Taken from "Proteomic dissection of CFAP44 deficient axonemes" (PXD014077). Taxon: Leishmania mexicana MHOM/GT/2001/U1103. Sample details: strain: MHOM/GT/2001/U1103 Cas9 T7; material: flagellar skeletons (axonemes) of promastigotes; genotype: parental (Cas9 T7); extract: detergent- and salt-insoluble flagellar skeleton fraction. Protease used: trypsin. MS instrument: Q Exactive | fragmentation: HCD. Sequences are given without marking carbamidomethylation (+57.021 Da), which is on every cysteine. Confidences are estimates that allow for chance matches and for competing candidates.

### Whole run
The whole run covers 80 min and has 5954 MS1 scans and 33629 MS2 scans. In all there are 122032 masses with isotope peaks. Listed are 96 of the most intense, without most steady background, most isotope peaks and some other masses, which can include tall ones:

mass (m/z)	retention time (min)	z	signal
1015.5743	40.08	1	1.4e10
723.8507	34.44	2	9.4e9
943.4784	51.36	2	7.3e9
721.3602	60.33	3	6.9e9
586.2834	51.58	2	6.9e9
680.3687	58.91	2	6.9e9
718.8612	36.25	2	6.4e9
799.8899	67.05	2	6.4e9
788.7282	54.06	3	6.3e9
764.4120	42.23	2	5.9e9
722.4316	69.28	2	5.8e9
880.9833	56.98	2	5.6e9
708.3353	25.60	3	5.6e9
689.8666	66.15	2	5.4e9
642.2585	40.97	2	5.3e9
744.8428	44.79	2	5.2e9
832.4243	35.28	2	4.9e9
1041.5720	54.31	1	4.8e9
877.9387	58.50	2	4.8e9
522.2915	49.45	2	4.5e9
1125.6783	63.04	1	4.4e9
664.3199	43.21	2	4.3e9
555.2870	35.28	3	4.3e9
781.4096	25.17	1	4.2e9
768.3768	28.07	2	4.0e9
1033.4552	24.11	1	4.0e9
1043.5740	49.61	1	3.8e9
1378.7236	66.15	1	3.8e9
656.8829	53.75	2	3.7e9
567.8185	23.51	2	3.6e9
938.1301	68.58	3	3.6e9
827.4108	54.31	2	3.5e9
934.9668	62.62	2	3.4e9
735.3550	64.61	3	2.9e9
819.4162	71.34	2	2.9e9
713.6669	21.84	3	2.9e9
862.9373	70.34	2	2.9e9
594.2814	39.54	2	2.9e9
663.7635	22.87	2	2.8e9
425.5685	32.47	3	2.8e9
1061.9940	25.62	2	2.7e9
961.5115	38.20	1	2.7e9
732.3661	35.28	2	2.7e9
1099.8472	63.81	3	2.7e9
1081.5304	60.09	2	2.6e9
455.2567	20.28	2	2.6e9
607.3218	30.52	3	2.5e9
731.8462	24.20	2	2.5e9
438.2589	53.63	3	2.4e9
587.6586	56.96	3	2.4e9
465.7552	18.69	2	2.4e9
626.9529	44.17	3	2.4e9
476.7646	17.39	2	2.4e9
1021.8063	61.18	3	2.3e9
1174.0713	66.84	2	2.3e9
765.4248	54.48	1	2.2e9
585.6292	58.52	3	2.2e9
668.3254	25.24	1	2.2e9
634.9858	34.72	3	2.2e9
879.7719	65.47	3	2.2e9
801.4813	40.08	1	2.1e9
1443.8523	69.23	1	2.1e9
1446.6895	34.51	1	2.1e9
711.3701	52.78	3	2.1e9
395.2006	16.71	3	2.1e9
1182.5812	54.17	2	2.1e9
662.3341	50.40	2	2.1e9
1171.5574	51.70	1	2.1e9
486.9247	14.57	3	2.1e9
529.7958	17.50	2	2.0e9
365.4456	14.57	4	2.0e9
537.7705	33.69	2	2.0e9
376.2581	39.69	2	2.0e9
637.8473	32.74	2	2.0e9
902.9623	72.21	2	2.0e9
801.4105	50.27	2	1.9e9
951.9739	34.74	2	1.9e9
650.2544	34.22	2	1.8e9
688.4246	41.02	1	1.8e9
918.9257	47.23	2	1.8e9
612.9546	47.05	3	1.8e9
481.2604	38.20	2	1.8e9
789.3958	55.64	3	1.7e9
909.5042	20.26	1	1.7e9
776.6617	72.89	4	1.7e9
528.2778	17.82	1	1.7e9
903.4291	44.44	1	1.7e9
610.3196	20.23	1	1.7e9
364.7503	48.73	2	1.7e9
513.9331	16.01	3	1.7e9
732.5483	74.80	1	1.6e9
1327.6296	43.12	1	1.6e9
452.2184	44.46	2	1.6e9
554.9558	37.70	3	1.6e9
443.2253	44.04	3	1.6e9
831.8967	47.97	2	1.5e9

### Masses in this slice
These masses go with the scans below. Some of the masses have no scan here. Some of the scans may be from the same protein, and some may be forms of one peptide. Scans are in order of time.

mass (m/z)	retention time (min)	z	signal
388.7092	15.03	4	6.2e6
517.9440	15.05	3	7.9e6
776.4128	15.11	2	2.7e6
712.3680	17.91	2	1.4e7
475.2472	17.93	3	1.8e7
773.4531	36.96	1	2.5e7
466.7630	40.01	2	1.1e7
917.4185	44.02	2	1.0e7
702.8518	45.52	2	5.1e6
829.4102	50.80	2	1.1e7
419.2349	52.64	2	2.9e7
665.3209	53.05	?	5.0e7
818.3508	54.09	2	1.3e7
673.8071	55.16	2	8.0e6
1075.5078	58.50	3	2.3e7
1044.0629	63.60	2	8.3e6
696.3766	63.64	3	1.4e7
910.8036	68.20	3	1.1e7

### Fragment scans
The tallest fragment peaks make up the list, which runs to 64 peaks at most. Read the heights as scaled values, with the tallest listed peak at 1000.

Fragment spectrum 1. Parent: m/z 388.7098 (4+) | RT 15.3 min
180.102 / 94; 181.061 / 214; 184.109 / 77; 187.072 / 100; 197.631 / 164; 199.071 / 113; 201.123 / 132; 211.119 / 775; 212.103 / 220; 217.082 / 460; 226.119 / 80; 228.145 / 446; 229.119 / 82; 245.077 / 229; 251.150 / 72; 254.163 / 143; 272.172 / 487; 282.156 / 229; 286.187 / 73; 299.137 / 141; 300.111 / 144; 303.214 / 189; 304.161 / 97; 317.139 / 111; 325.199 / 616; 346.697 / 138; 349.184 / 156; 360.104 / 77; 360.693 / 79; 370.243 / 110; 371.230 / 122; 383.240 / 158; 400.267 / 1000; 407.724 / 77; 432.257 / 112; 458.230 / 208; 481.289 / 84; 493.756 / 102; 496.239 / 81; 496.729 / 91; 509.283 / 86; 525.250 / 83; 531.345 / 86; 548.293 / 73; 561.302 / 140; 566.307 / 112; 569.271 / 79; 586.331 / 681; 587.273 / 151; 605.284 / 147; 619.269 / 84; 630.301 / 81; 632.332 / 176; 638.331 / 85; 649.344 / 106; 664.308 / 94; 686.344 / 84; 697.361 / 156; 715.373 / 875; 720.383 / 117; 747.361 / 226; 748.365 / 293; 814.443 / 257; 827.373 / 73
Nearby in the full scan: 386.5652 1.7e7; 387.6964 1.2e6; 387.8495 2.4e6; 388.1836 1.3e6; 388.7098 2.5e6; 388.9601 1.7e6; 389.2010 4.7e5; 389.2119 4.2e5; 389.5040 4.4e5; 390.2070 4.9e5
Assignment: ARPPSGTAVEGEPRK [0.90]
Source protein: Uncharacterized protein (LMXM_25_1445, E9AXM5)
Fragment assignments:
- y2+, 303.214
- y3+, 400.267
- y5+, 586.331
- y6+, 715.373
- y7+, 814.443
- y7++, 407.724
- b2+, 228.145
- b3+, 325.199
- b5+, 509.283
- b6+, 566.307
- y2-NH3+, 286.187
- y3-NH3+, 383.240
- y6-H2O+, 697.361
- y6-H2O++, 349.184
- b2-NH3+, 211.119
- b6-H2O+, 548.293
- b7-H2O+, 649.344
- b8-H2O+, 720.383
- b8-H2O++, 360.693
- a5+, 481.289
- EG internal, 187.072
- VE-CO internal, 201.123
- VE internal, 229.119
- RP internal, 254.163

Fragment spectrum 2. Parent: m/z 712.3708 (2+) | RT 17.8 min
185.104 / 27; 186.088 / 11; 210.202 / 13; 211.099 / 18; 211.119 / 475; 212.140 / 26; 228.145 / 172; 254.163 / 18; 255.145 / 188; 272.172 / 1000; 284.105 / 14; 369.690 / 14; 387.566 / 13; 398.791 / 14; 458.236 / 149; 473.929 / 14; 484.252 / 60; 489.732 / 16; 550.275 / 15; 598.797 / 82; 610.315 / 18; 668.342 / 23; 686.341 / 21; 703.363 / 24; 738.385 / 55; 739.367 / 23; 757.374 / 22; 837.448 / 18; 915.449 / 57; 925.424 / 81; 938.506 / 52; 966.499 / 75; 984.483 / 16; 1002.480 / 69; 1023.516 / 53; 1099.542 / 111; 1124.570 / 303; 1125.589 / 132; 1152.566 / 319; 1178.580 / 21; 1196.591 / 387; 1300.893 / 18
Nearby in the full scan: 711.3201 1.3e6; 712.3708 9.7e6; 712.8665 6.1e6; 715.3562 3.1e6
Assignment: ARPPSGTAVEGEPR [0.99]
Source protein: Uncharacterized protein (LMXM_25_1445, E9AXM5)
Fragment assignments:
- y2+, 272.172
- y4+, 458.236
- y6+, 686.341
- y7+, 757.374
- y9+, 915.449
- y10+, 1002.480
- y11+, 1099.542
- y11++, 550.275
- y12+, 1196.591
- y12++, 598.797
- b2+, 228.145
- b8+, 738.385
- b9+, 837.448
- b10+, 966.499
- b11+, 1023.516
- b12+, 1152.566
- y2-H2O+, 254.163
- y2-NH3+, 255.145
- y6-H2O+, 668.342
- y7-H2O+, 739.367
- y10-H2O+, 984.483
- y12-H2O+, 1178.580
- b2-NH3+, 211.119
- a10+, 938.506
- a12+, 1124.570
- parent-H2O++, 703.363

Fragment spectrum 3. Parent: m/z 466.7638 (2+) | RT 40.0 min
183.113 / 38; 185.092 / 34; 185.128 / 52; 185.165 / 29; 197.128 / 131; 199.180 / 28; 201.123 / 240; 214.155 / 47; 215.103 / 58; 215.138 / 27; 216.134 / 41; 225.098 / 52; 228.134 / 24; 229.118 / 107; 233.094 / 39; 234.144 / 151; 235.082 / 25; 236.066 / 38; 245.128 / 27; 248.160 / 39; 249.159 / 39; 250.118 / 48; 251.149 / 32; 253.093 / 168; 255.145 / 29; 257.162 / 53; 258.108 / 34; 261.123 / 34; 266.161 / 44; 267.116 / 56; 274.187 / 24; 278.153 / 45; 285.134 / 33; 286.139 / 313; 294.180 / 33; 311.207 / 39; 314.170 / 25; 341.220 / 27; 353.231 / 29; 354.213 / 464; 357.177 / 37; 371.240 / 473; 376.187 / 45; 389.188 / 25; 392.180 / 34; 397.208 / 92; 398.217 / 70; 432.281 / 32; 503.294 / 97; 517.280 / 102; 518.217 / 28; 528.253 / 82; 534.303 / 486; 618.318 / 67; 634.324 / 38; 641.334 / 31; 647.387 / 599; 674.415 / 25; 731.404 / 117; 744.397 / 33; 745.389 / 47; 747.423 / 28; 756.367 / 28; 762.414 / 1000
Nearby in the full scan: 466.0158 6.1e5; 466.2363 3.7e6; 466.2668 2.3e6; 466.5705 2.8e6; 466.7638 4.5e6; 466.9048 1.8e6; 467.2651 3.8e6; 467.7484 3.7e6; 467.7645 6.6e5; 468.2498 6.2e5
Assignment: AVDLYPVR [0.99]
Source protein: Uncharacterized protein (LMXM_34_3900, E9B6R8)
Fragment assignments:
- y2+, 274.187
- y3+, 371.240
- y4+, 534.303
- y5+, 647.387
- y6+, 762.414
- b3+, 286.139
- y2-NH3+, 257.162
- y3-H2O+, 353.231
- y3-NH3+, 354.213
- y4-NH3+, 517.280
- y6-H2O+, 744.397
- y6-NH3+, 745.389
- b6-H2O+, 641.334
- PV internal, 197.128
- DL-CO internal, 201.123
- VD internal, 215.103
- DL internal, 229.118
- YP internal, 261.123
- DLY internal, 392.180

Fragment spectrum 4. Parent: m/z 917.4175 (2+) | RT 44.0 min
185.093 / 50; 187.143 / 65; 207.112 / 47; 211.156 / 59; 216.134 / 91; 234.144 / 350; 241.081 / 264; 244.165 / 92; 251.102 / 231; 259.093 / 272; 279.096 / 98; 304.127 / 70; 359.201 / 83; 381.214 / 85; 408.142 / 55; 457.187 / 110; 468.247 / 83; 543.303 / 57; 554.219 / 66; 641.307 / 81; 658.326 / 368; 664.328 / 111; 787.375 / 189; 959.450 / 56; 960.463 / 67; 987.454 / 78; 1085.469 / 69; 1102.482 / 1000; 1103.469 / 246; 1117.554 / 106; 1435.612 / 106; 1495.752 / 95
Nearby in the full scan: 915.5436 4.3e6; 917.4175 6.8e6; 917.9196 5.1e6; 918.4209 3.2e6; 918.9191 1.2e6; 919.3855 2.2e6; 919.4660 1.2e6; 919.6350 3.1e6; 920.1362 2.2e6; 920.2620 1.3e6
Assignment: RVTWDEEADYTSFSK [0.99]
Source protein: Uncharacterized protein (LMXM_34_3900, E9B6R8)
Fragment assignments:
- y2+, 234.144
- y3+, 381.214
- y4+, 468.247
- b4+, 543.303
- b5+, 658.326
- b6+, 787.375
- b8+, 987.454
- b9+, 1102.482
- y2-H2O+, 216.134
- b5-NH3+, 641.307
- b12-H2O+, 1435.612
- EE-H2O internal, 241.081
- DY-CO internal, 251.102
- EE internal, 259.093
- DY internal, 279.096

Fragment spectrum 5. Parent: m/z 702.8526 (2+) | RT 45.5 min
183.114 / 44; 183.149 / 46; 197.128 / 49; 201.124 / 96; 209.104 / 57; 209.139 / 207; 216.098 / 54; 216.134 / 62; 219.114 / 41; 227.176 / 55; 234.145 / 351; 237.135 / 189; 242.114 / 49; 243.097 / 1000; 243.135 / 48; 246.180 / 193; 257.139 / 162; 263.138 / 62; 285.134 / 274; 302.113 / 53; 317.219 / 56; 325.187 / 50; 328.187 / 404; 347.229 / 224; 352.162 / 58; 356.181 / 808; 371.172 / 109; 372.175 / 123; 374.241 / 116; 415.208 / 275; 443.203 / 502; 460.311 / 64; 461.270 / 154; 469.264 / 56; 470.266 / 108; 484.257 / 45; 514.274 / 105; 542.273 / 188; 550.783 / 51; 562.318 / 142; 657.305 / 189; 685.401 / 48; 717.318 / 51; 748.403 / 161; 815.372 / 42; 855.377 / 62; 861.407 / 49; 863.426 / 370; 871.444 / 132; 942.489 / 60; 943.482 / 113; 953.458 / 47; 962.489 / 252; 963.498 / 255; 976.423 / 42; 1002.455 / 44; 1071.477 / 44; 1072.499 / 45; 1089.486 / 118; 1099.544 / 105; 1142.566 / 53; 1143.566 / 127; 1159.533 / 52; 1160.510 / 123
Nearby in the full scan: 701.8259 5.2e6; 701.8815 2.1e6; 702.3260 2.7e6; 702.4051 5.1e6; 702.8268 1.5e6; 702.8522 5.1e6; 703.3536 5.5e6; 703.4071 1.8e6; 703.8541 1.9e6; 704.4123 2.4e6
Assignment: SAFHVDWTSGAVK [0.99]
Source protein: Uncharacterized protein (LMXM_34_3900, E9B6R8)
Fragment assignments:
- y2+, 246.180
- y3+, 317.219
- y4+, 374.241
- y5+, 461.270
- y6+, 562.318
- y7+, 748.403
- y8+, 863.426
- y9+, 962.489
- y10+, 1099.544
- b4+, 443.203
- b5+, 542.273
- b6+, 657.305
- b11+, 1159.533
- a4+, 415.208
- a5+, 514.274
- SGA internal, 216.098
- HVD internal, 352.162
- y9+ isotope, 963.498

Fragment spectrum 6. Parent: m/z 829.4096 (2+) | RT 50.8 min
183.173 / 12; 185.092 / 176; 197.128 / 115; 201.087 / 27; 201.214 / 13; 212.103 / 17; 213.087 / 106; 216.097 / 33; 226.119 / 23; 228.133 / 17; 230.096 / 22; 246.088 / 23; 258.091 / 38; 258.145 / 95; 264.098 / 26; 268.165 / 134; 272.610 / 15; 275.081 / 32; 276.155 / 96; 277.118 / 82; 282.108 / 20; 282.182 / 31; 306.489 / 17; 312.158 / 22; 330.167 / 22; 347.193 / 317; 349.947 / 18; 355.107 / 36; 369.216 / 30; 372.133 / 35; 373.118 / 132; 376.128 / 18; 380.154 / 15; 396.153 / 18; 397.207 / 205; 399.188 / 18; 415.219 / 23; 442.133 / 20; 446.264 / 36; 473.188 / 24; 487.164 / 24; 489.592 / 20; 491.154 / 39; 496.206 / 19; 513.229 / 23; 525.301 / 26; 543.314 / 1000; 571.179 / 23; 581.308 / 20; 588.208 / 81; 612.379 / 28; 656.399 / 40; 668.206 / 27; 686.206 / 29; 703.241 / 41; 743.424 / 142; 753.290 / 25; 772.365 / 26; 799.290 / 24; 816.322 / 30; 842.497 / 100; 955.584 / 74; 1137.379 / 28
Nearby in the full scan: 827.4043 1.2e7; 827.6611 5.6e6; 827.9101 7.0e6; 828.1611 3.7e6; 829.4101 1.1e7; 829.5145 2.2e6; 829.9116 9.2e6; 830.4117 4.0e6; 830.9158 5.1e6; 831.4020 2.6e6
Assignment: DPCNTDLVSIPVAEK [0.99]
Source protein: Uncharacterized protein (LMXM_34_3900, E9B6R8)
Fragment assignments:
- y2+, 276.155
- y3+, 347.193
- y4+, 446.264
- y5+, 543.314
- y6+, 656.399
- y7+, 743.424
- y8+, 842.497
- y9+, 955.584
- b2+, 213.087
- b3+, 373.118
- b4+, 487.164
- b5+, 588.208
- b6+, 703.241
- b7+, 816.322
- y2-H2O+, 258.145
- y3-NH3+, 330.167
- y5-H2O+, 525.301
- b3-H2O+, 355.107
- b5-NH3+, 571.179
- b6-NH3+, 686.206
- b7-NH3+, 799.290
- a2+, 185.092
- PV internal, 197.128
- AE internal, 201.087
- NT internal, 216.097
- PC-CO internal, 230.096
- PC internal, 258.091
- PVA internal, 268.165
- CN internal, 275.081
- PCN internal, 372.133
- CNT internal, 376.128
- PVAE internal, 397.207
- DLVS internal, 415.219
- CNTD internal, 491.154

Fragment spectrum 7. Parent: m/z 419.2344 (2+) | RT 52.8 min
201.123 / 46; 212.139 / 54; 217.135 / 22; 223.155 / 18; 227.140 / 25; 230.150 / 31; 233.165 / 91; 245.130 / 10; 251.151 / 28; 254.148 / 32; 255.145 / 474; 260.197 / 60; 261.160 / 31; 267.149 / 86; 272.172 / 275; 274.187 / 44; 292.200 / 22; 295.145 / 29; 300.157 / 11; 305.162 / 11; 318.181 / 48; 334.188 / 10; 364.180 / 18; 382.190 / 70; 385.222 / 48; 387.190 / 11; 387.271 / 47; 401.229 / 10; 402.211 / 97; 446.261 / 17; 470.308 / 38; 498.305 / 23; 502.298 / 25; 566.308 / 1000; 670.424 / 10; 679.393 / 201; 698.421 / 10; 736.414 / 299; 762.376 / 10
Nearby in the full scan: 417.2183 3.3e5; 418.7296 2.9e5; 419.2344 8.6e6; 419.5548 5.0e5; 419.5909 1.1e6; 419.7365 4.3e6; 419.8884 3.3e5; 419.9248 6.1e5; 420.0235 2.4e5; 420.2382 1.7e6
Assignment: TGLFFPR [0.95]
Source protein: Uncharacterized protein (LMXM_25_1445, E9AXM5)
Fragment assignments:
- y2+, 272.172
- y5+, 679.393
- y6+, 736.414
- b5+, 566.308
- y2-NH3+, 255.145
- y3-H2O+, 401.229
- y3-NH3+, 402.211
- b3-H2O+, 254.148
- FP-CO internal, 217.135
- LF-CO internal, 233.165
- FP internal, 245.130
- LF internal, 261.160
- FF-CO internal, 267.149
- FF internal, 295.145
- GLF internal, 318.181
Likely also present: IDRLISLADIK (3+, m/z 419.59): y2+ 260.197, b3+ 385.222, y4+ 446.261, b4+ 498.305, b6+ 698.421

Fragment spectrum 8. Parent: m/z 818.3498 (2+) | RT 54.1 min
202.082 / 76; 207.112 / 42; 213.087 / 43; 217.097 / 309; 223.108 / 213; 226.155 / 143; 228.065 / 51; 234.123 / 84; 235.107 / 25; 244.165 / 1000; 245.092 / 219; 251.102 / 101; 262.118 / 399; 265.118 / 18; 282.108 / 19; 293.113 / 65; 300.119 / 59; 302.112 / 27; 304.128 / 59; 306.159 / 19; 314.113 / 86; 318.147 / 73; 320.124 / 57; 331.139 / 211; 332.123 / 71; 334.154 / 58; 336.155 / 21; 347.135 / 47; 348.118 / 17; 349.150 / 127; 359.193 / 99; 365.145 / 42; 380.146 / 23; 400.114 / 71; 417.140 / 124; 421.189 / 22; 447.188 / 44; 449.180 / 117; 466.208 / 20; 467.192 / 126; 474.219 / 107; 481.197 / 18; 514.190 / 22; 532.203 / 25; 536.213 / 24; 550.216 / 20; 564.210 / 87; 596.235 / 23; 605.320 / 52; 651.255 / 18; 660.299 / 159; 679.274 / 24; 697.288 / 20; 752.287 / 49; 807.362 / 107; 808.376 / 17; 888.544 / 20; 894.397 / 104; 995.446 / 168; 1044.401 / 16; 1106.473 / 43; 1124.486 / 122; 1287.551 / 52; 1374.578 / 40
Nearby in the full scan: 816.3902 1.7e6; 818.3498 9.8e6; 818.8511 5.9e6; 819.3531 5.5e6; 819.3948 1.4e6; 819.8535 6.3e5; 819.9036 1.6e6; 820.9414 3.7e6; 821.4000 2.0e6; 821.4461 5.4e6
Assignment: FNSYETSFWDDPK [0.99]
Source protein: Uncharacterized protein (LMXM_34_3900, E9B6R8)
Fragment assignments:
- y2+, 244.165
- y3+, 359.193
- y4+, 474.219
- y5+, 660.299
- y6+, 807.362
- y7+, 894.397
- y8+, 995.446
- y9+, 1124.486
- y10+, 1287.551
- y11+, 1374.578
- b2+, 262.118
- b3+, 349.150
- y2-H2O+, 226.155
- y9-H2O+, 1106.473
- b2-NH3+, 245.092
- b3-H2O+, 331.139
- b3-NH3+, 332.123
- a2+, 234.123
- NS internal, 202.082
- SF-CO internal, 207.112
- DP internal, 213.087
- SF-H2O internal, 217.097
- SY-CO internal, 223.108
- SF internal, 235.107
- SY internal, 251.102
- YE-CO internal, 265.118
- YE internal, 293.113
- WD internal, 302.112
- FW-CO internal, 306.159
- TSF-H2O internal, 318.147
- FW internal, 334.154
- TSF internal, 336.155
- NSY-H2O internal, 347.135
- NSY internal, 365.145
- SYE internal, 380.146
- WDD internal, 417.140
- SFW internal, 421.189
- FWD internal, 449.180
- WDDP internal, 514.190
- SFWD internal, 536.213
- FWDD internal, 564.210

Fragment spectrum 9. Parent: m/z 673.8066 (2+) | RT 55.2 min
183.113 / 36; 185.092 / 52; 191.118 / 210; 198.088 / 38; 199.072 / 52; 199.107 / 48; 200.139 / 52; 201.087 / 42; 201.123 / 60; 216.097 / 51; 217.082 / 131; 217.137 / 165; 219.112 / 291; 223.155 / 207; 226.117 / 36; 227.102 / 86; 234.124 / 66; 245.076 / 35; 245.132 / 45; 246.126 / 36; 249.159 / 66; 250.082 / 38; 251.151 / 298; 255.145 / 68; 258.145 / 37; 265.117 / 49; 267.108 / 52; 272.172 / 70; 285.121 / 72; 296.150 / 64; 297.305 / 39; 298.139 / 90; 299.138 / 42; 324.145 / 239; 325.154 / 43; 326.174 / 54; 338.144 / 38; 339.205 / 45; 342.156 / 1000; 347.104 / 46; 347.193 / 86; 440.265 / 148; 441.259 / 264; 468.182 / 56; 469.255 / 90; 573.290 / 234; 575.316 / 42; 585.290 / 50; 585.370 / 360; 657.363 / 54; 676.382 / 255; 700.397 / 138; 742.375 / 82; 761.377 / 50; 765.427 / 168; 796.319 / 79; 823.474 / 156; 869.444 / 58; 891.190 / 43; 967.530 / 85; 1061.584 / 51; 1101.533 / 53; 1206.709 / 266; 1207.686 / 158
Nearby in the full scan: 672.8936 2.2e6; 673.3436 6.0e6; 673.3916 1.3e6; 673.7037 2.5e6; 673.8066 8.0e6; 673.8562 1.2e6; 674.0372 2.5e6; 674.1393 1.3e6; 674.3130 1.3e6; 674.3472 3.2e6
Assignment: unknown

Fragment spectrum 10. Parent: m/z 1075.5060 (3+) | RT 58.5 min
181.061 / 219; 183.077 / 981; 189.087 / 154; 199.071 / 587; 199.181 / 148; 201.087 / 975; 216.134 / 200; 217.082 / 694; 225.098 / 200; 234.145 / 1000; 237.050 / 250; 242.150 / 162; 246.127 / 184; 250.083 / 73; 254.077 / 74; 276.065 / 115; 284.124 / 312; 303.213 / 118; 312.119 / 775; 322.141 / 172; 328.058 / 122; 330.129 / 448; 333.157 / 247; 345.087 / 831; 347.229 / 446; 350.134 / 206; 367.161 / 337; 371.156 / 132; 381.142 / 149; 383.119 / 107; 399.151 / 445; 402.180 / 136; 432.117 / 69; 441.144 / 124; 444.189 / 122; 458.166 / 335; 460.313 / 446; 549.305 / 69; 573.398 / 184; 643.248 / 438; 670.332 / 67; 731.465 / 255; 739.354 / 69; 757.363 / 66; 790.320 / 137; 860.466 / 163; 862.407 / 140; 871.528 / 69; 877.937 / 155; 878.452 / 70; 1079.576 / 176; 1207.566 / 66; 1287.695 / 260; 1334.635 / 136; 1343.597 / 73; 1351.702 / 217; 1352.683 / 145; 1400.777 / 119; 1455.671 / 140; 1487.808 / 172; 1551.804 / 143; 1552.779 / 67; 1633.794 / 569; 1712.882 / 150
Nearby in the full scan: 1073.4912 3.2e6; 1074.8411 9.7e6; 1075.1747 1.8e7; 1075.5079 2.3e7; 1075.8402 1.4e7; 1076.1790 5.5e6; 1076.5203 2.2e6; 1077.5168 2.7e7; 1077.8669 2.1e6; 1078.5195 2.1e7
Assignment: no confident match

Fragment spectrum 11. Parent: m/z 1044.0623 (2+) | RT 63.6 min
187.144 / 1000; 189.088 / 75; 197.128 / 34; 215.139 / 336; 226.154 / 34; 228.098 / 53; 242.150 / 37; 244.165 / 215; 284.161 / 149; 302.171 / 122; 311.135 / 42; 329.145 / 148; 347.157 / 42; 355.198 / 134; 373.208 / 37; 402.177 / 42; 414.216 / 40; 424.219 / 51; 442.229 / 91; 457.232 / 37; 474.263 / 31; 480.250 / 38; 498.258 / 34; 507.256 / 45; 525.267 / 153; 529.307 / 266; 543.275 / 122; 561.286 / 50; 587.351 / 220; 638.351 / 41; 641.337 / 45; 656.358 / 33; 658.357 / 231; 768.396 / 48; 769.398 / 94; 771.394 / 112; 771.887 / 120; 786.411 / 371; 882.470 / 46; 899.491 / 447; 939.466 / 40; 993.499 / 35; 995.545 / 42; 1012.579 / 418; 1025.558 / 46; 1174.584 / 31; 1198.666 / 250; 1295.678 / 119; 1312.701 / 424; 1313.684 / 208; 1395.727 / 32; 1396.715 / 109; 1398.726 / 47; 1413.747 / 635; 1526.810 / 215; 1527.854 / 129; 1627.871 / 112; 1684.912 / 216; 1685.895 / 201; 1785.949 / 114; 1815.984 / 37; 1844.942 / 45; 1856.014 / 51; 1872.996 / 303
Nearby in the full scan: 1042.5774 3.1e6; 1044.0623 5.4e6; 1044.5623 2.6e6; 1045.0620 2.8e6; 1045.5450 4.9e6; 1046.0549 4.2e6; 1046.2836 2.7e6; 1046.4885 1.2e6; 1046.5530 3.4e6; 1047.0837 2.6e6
Assignment: TISTGTLTNWLLQEREPK [0.99]
Source protein: Uncharacterized protein (LMXM_34_3900, E9B6R8)
Fragment assignments:
- y2+, 244.165
- y3+, 373.208
- y4+, 529.307
- y5+, 658.357
- y6+, 786.411
- y7+, 899.491
- y8+, 1012.579
- y9+, 1198.666
- y10+, 1312.701
- y11+, 1413.747
- y13+, 1627.871
- y14+, 1684.912
- y15+, 1785.949
- y16+, 1872.996
- b2+, 215.139
- b3+, 302.171
- b6+, 561.286
- y2-H2O+, 226.154
- y3-H2O+, 355.198
- y6-H2O+, 768.396
- y7-NH3+, 882.470
- y8-NH3+, 995.545
- y10-NH3+, 1295.678
- y11-H2O+, 1395.727
- y11-NH3+, 1396.715
- b2-H2O+, 197.128
- b3-H2O+, 284.161
- b5-H2O+, 442.229
- b6-H2O+, 543.275
- b7-H2O+, 656.358
- a2+, 187.144
- ST internal, 189.088
- LQ internal, 242.150
- STGT internal, 347.157
- TNW internal, 402.177
- NWL internal, 414.216

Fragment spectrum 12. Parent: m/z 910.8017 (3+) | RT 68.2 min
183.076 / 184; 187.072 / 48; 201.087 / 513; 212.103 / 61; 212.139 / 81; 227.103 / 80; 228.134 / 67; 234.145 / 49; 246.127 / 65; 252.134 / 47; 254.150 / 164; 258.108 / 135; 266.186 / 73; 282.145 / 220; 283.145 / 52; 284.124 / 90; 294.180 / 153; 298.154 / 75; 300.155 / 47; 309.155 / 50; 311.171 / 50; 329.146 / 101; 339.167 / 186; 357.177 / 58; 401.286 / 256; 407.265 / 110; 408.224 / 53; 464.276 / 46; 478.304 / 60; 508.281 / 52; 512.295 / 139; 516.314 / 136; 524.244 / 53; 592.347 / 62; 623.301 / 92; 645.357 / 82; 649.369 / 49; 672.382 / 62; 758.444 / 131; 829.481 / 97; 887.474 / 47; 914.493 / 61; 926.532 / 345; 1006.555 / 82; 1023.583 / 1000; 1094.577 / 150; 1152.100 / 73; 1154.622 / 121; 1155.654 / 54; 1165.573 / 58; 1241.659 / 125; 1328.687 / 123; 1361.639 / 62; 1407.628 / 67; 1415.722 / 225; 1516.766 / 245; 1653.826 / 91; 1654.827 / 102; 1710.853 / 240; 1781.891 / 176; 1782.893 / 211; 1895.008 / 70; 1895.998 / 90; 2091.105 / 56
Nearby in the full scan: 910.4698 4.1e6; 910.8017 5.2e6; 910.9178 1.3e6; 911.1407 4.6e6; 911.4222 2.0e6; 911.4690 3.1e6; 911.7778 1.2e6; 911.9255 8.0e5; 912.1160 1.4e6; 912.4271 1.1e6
Assignment: no peptide assigned

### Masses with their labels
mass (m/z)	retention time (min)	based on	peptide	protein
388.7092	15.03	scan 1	ARPPSGTAVEGEPRK	Uncharacterized protein (E9AXM5)
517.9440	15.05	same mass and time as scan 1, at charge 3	ARPPSGTAVEGEPRK	Uncharacterized protein (E9AXM5)
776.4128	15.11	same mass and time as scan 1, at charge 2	ARPPSGTAVEGEPRK	Uncharacterized protein (E9AXM5)
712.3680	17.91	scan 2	ARPPSGTAVEGEPR	Uncharacterized protein (E9AXM5)
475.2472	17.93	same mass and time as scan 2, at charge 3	ARPPSGTAVEGEPR	Uncharacterized protein (E9AXM5)
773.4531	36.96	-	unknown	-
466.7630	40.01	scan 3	AVDLYPVR	Uncharacterized protein (E9B6R8)
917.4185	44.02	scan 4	RVTWDEEADYTSFSK	Uncharacterized protein (E9B6R8)
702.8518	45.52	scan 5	SAFHVDWTSGAVK	Uncharacterized protein (E9B6R8)
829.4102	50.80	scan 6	DPCNTDLVSIPVAEK	Uncharacterized protein (E9B6R8)
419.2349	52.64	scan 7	TGLFFPR	Uncharacterized protein (E9AXM5)
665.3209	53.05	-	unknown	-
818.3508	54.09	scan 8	FNSYETSFWDDPK	Uncharacterized protein (E9B6R8)
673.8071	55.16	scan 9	unknown	-
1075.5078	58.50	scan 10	unknown	-
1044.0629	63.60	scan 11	TISTGTLTNWLLQEREPK	Uncharacterized protein (E9B6R8)
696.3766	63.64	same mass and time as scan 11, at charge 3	TISTGTLTNWLLQEREPK	Uncharacterized protein (E9B6R8)
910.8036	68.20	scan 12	unknown	-

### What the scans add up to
- Scans 1, 2 and 7: 3 peptides of Uncharacterized protein (LMXM_25_1445, E9AXM5). These scans cover residues 7-21 and 249-255 of its 257 residues.
- Scans 3, 4, 5, 6, 8 and 11: 6 peptides of Uncharacterized protein (LMXM_34_3900, E9B6R8). These scans cover residues 76-90, 115-155, 162-174 and 226-238 of its 341 residues.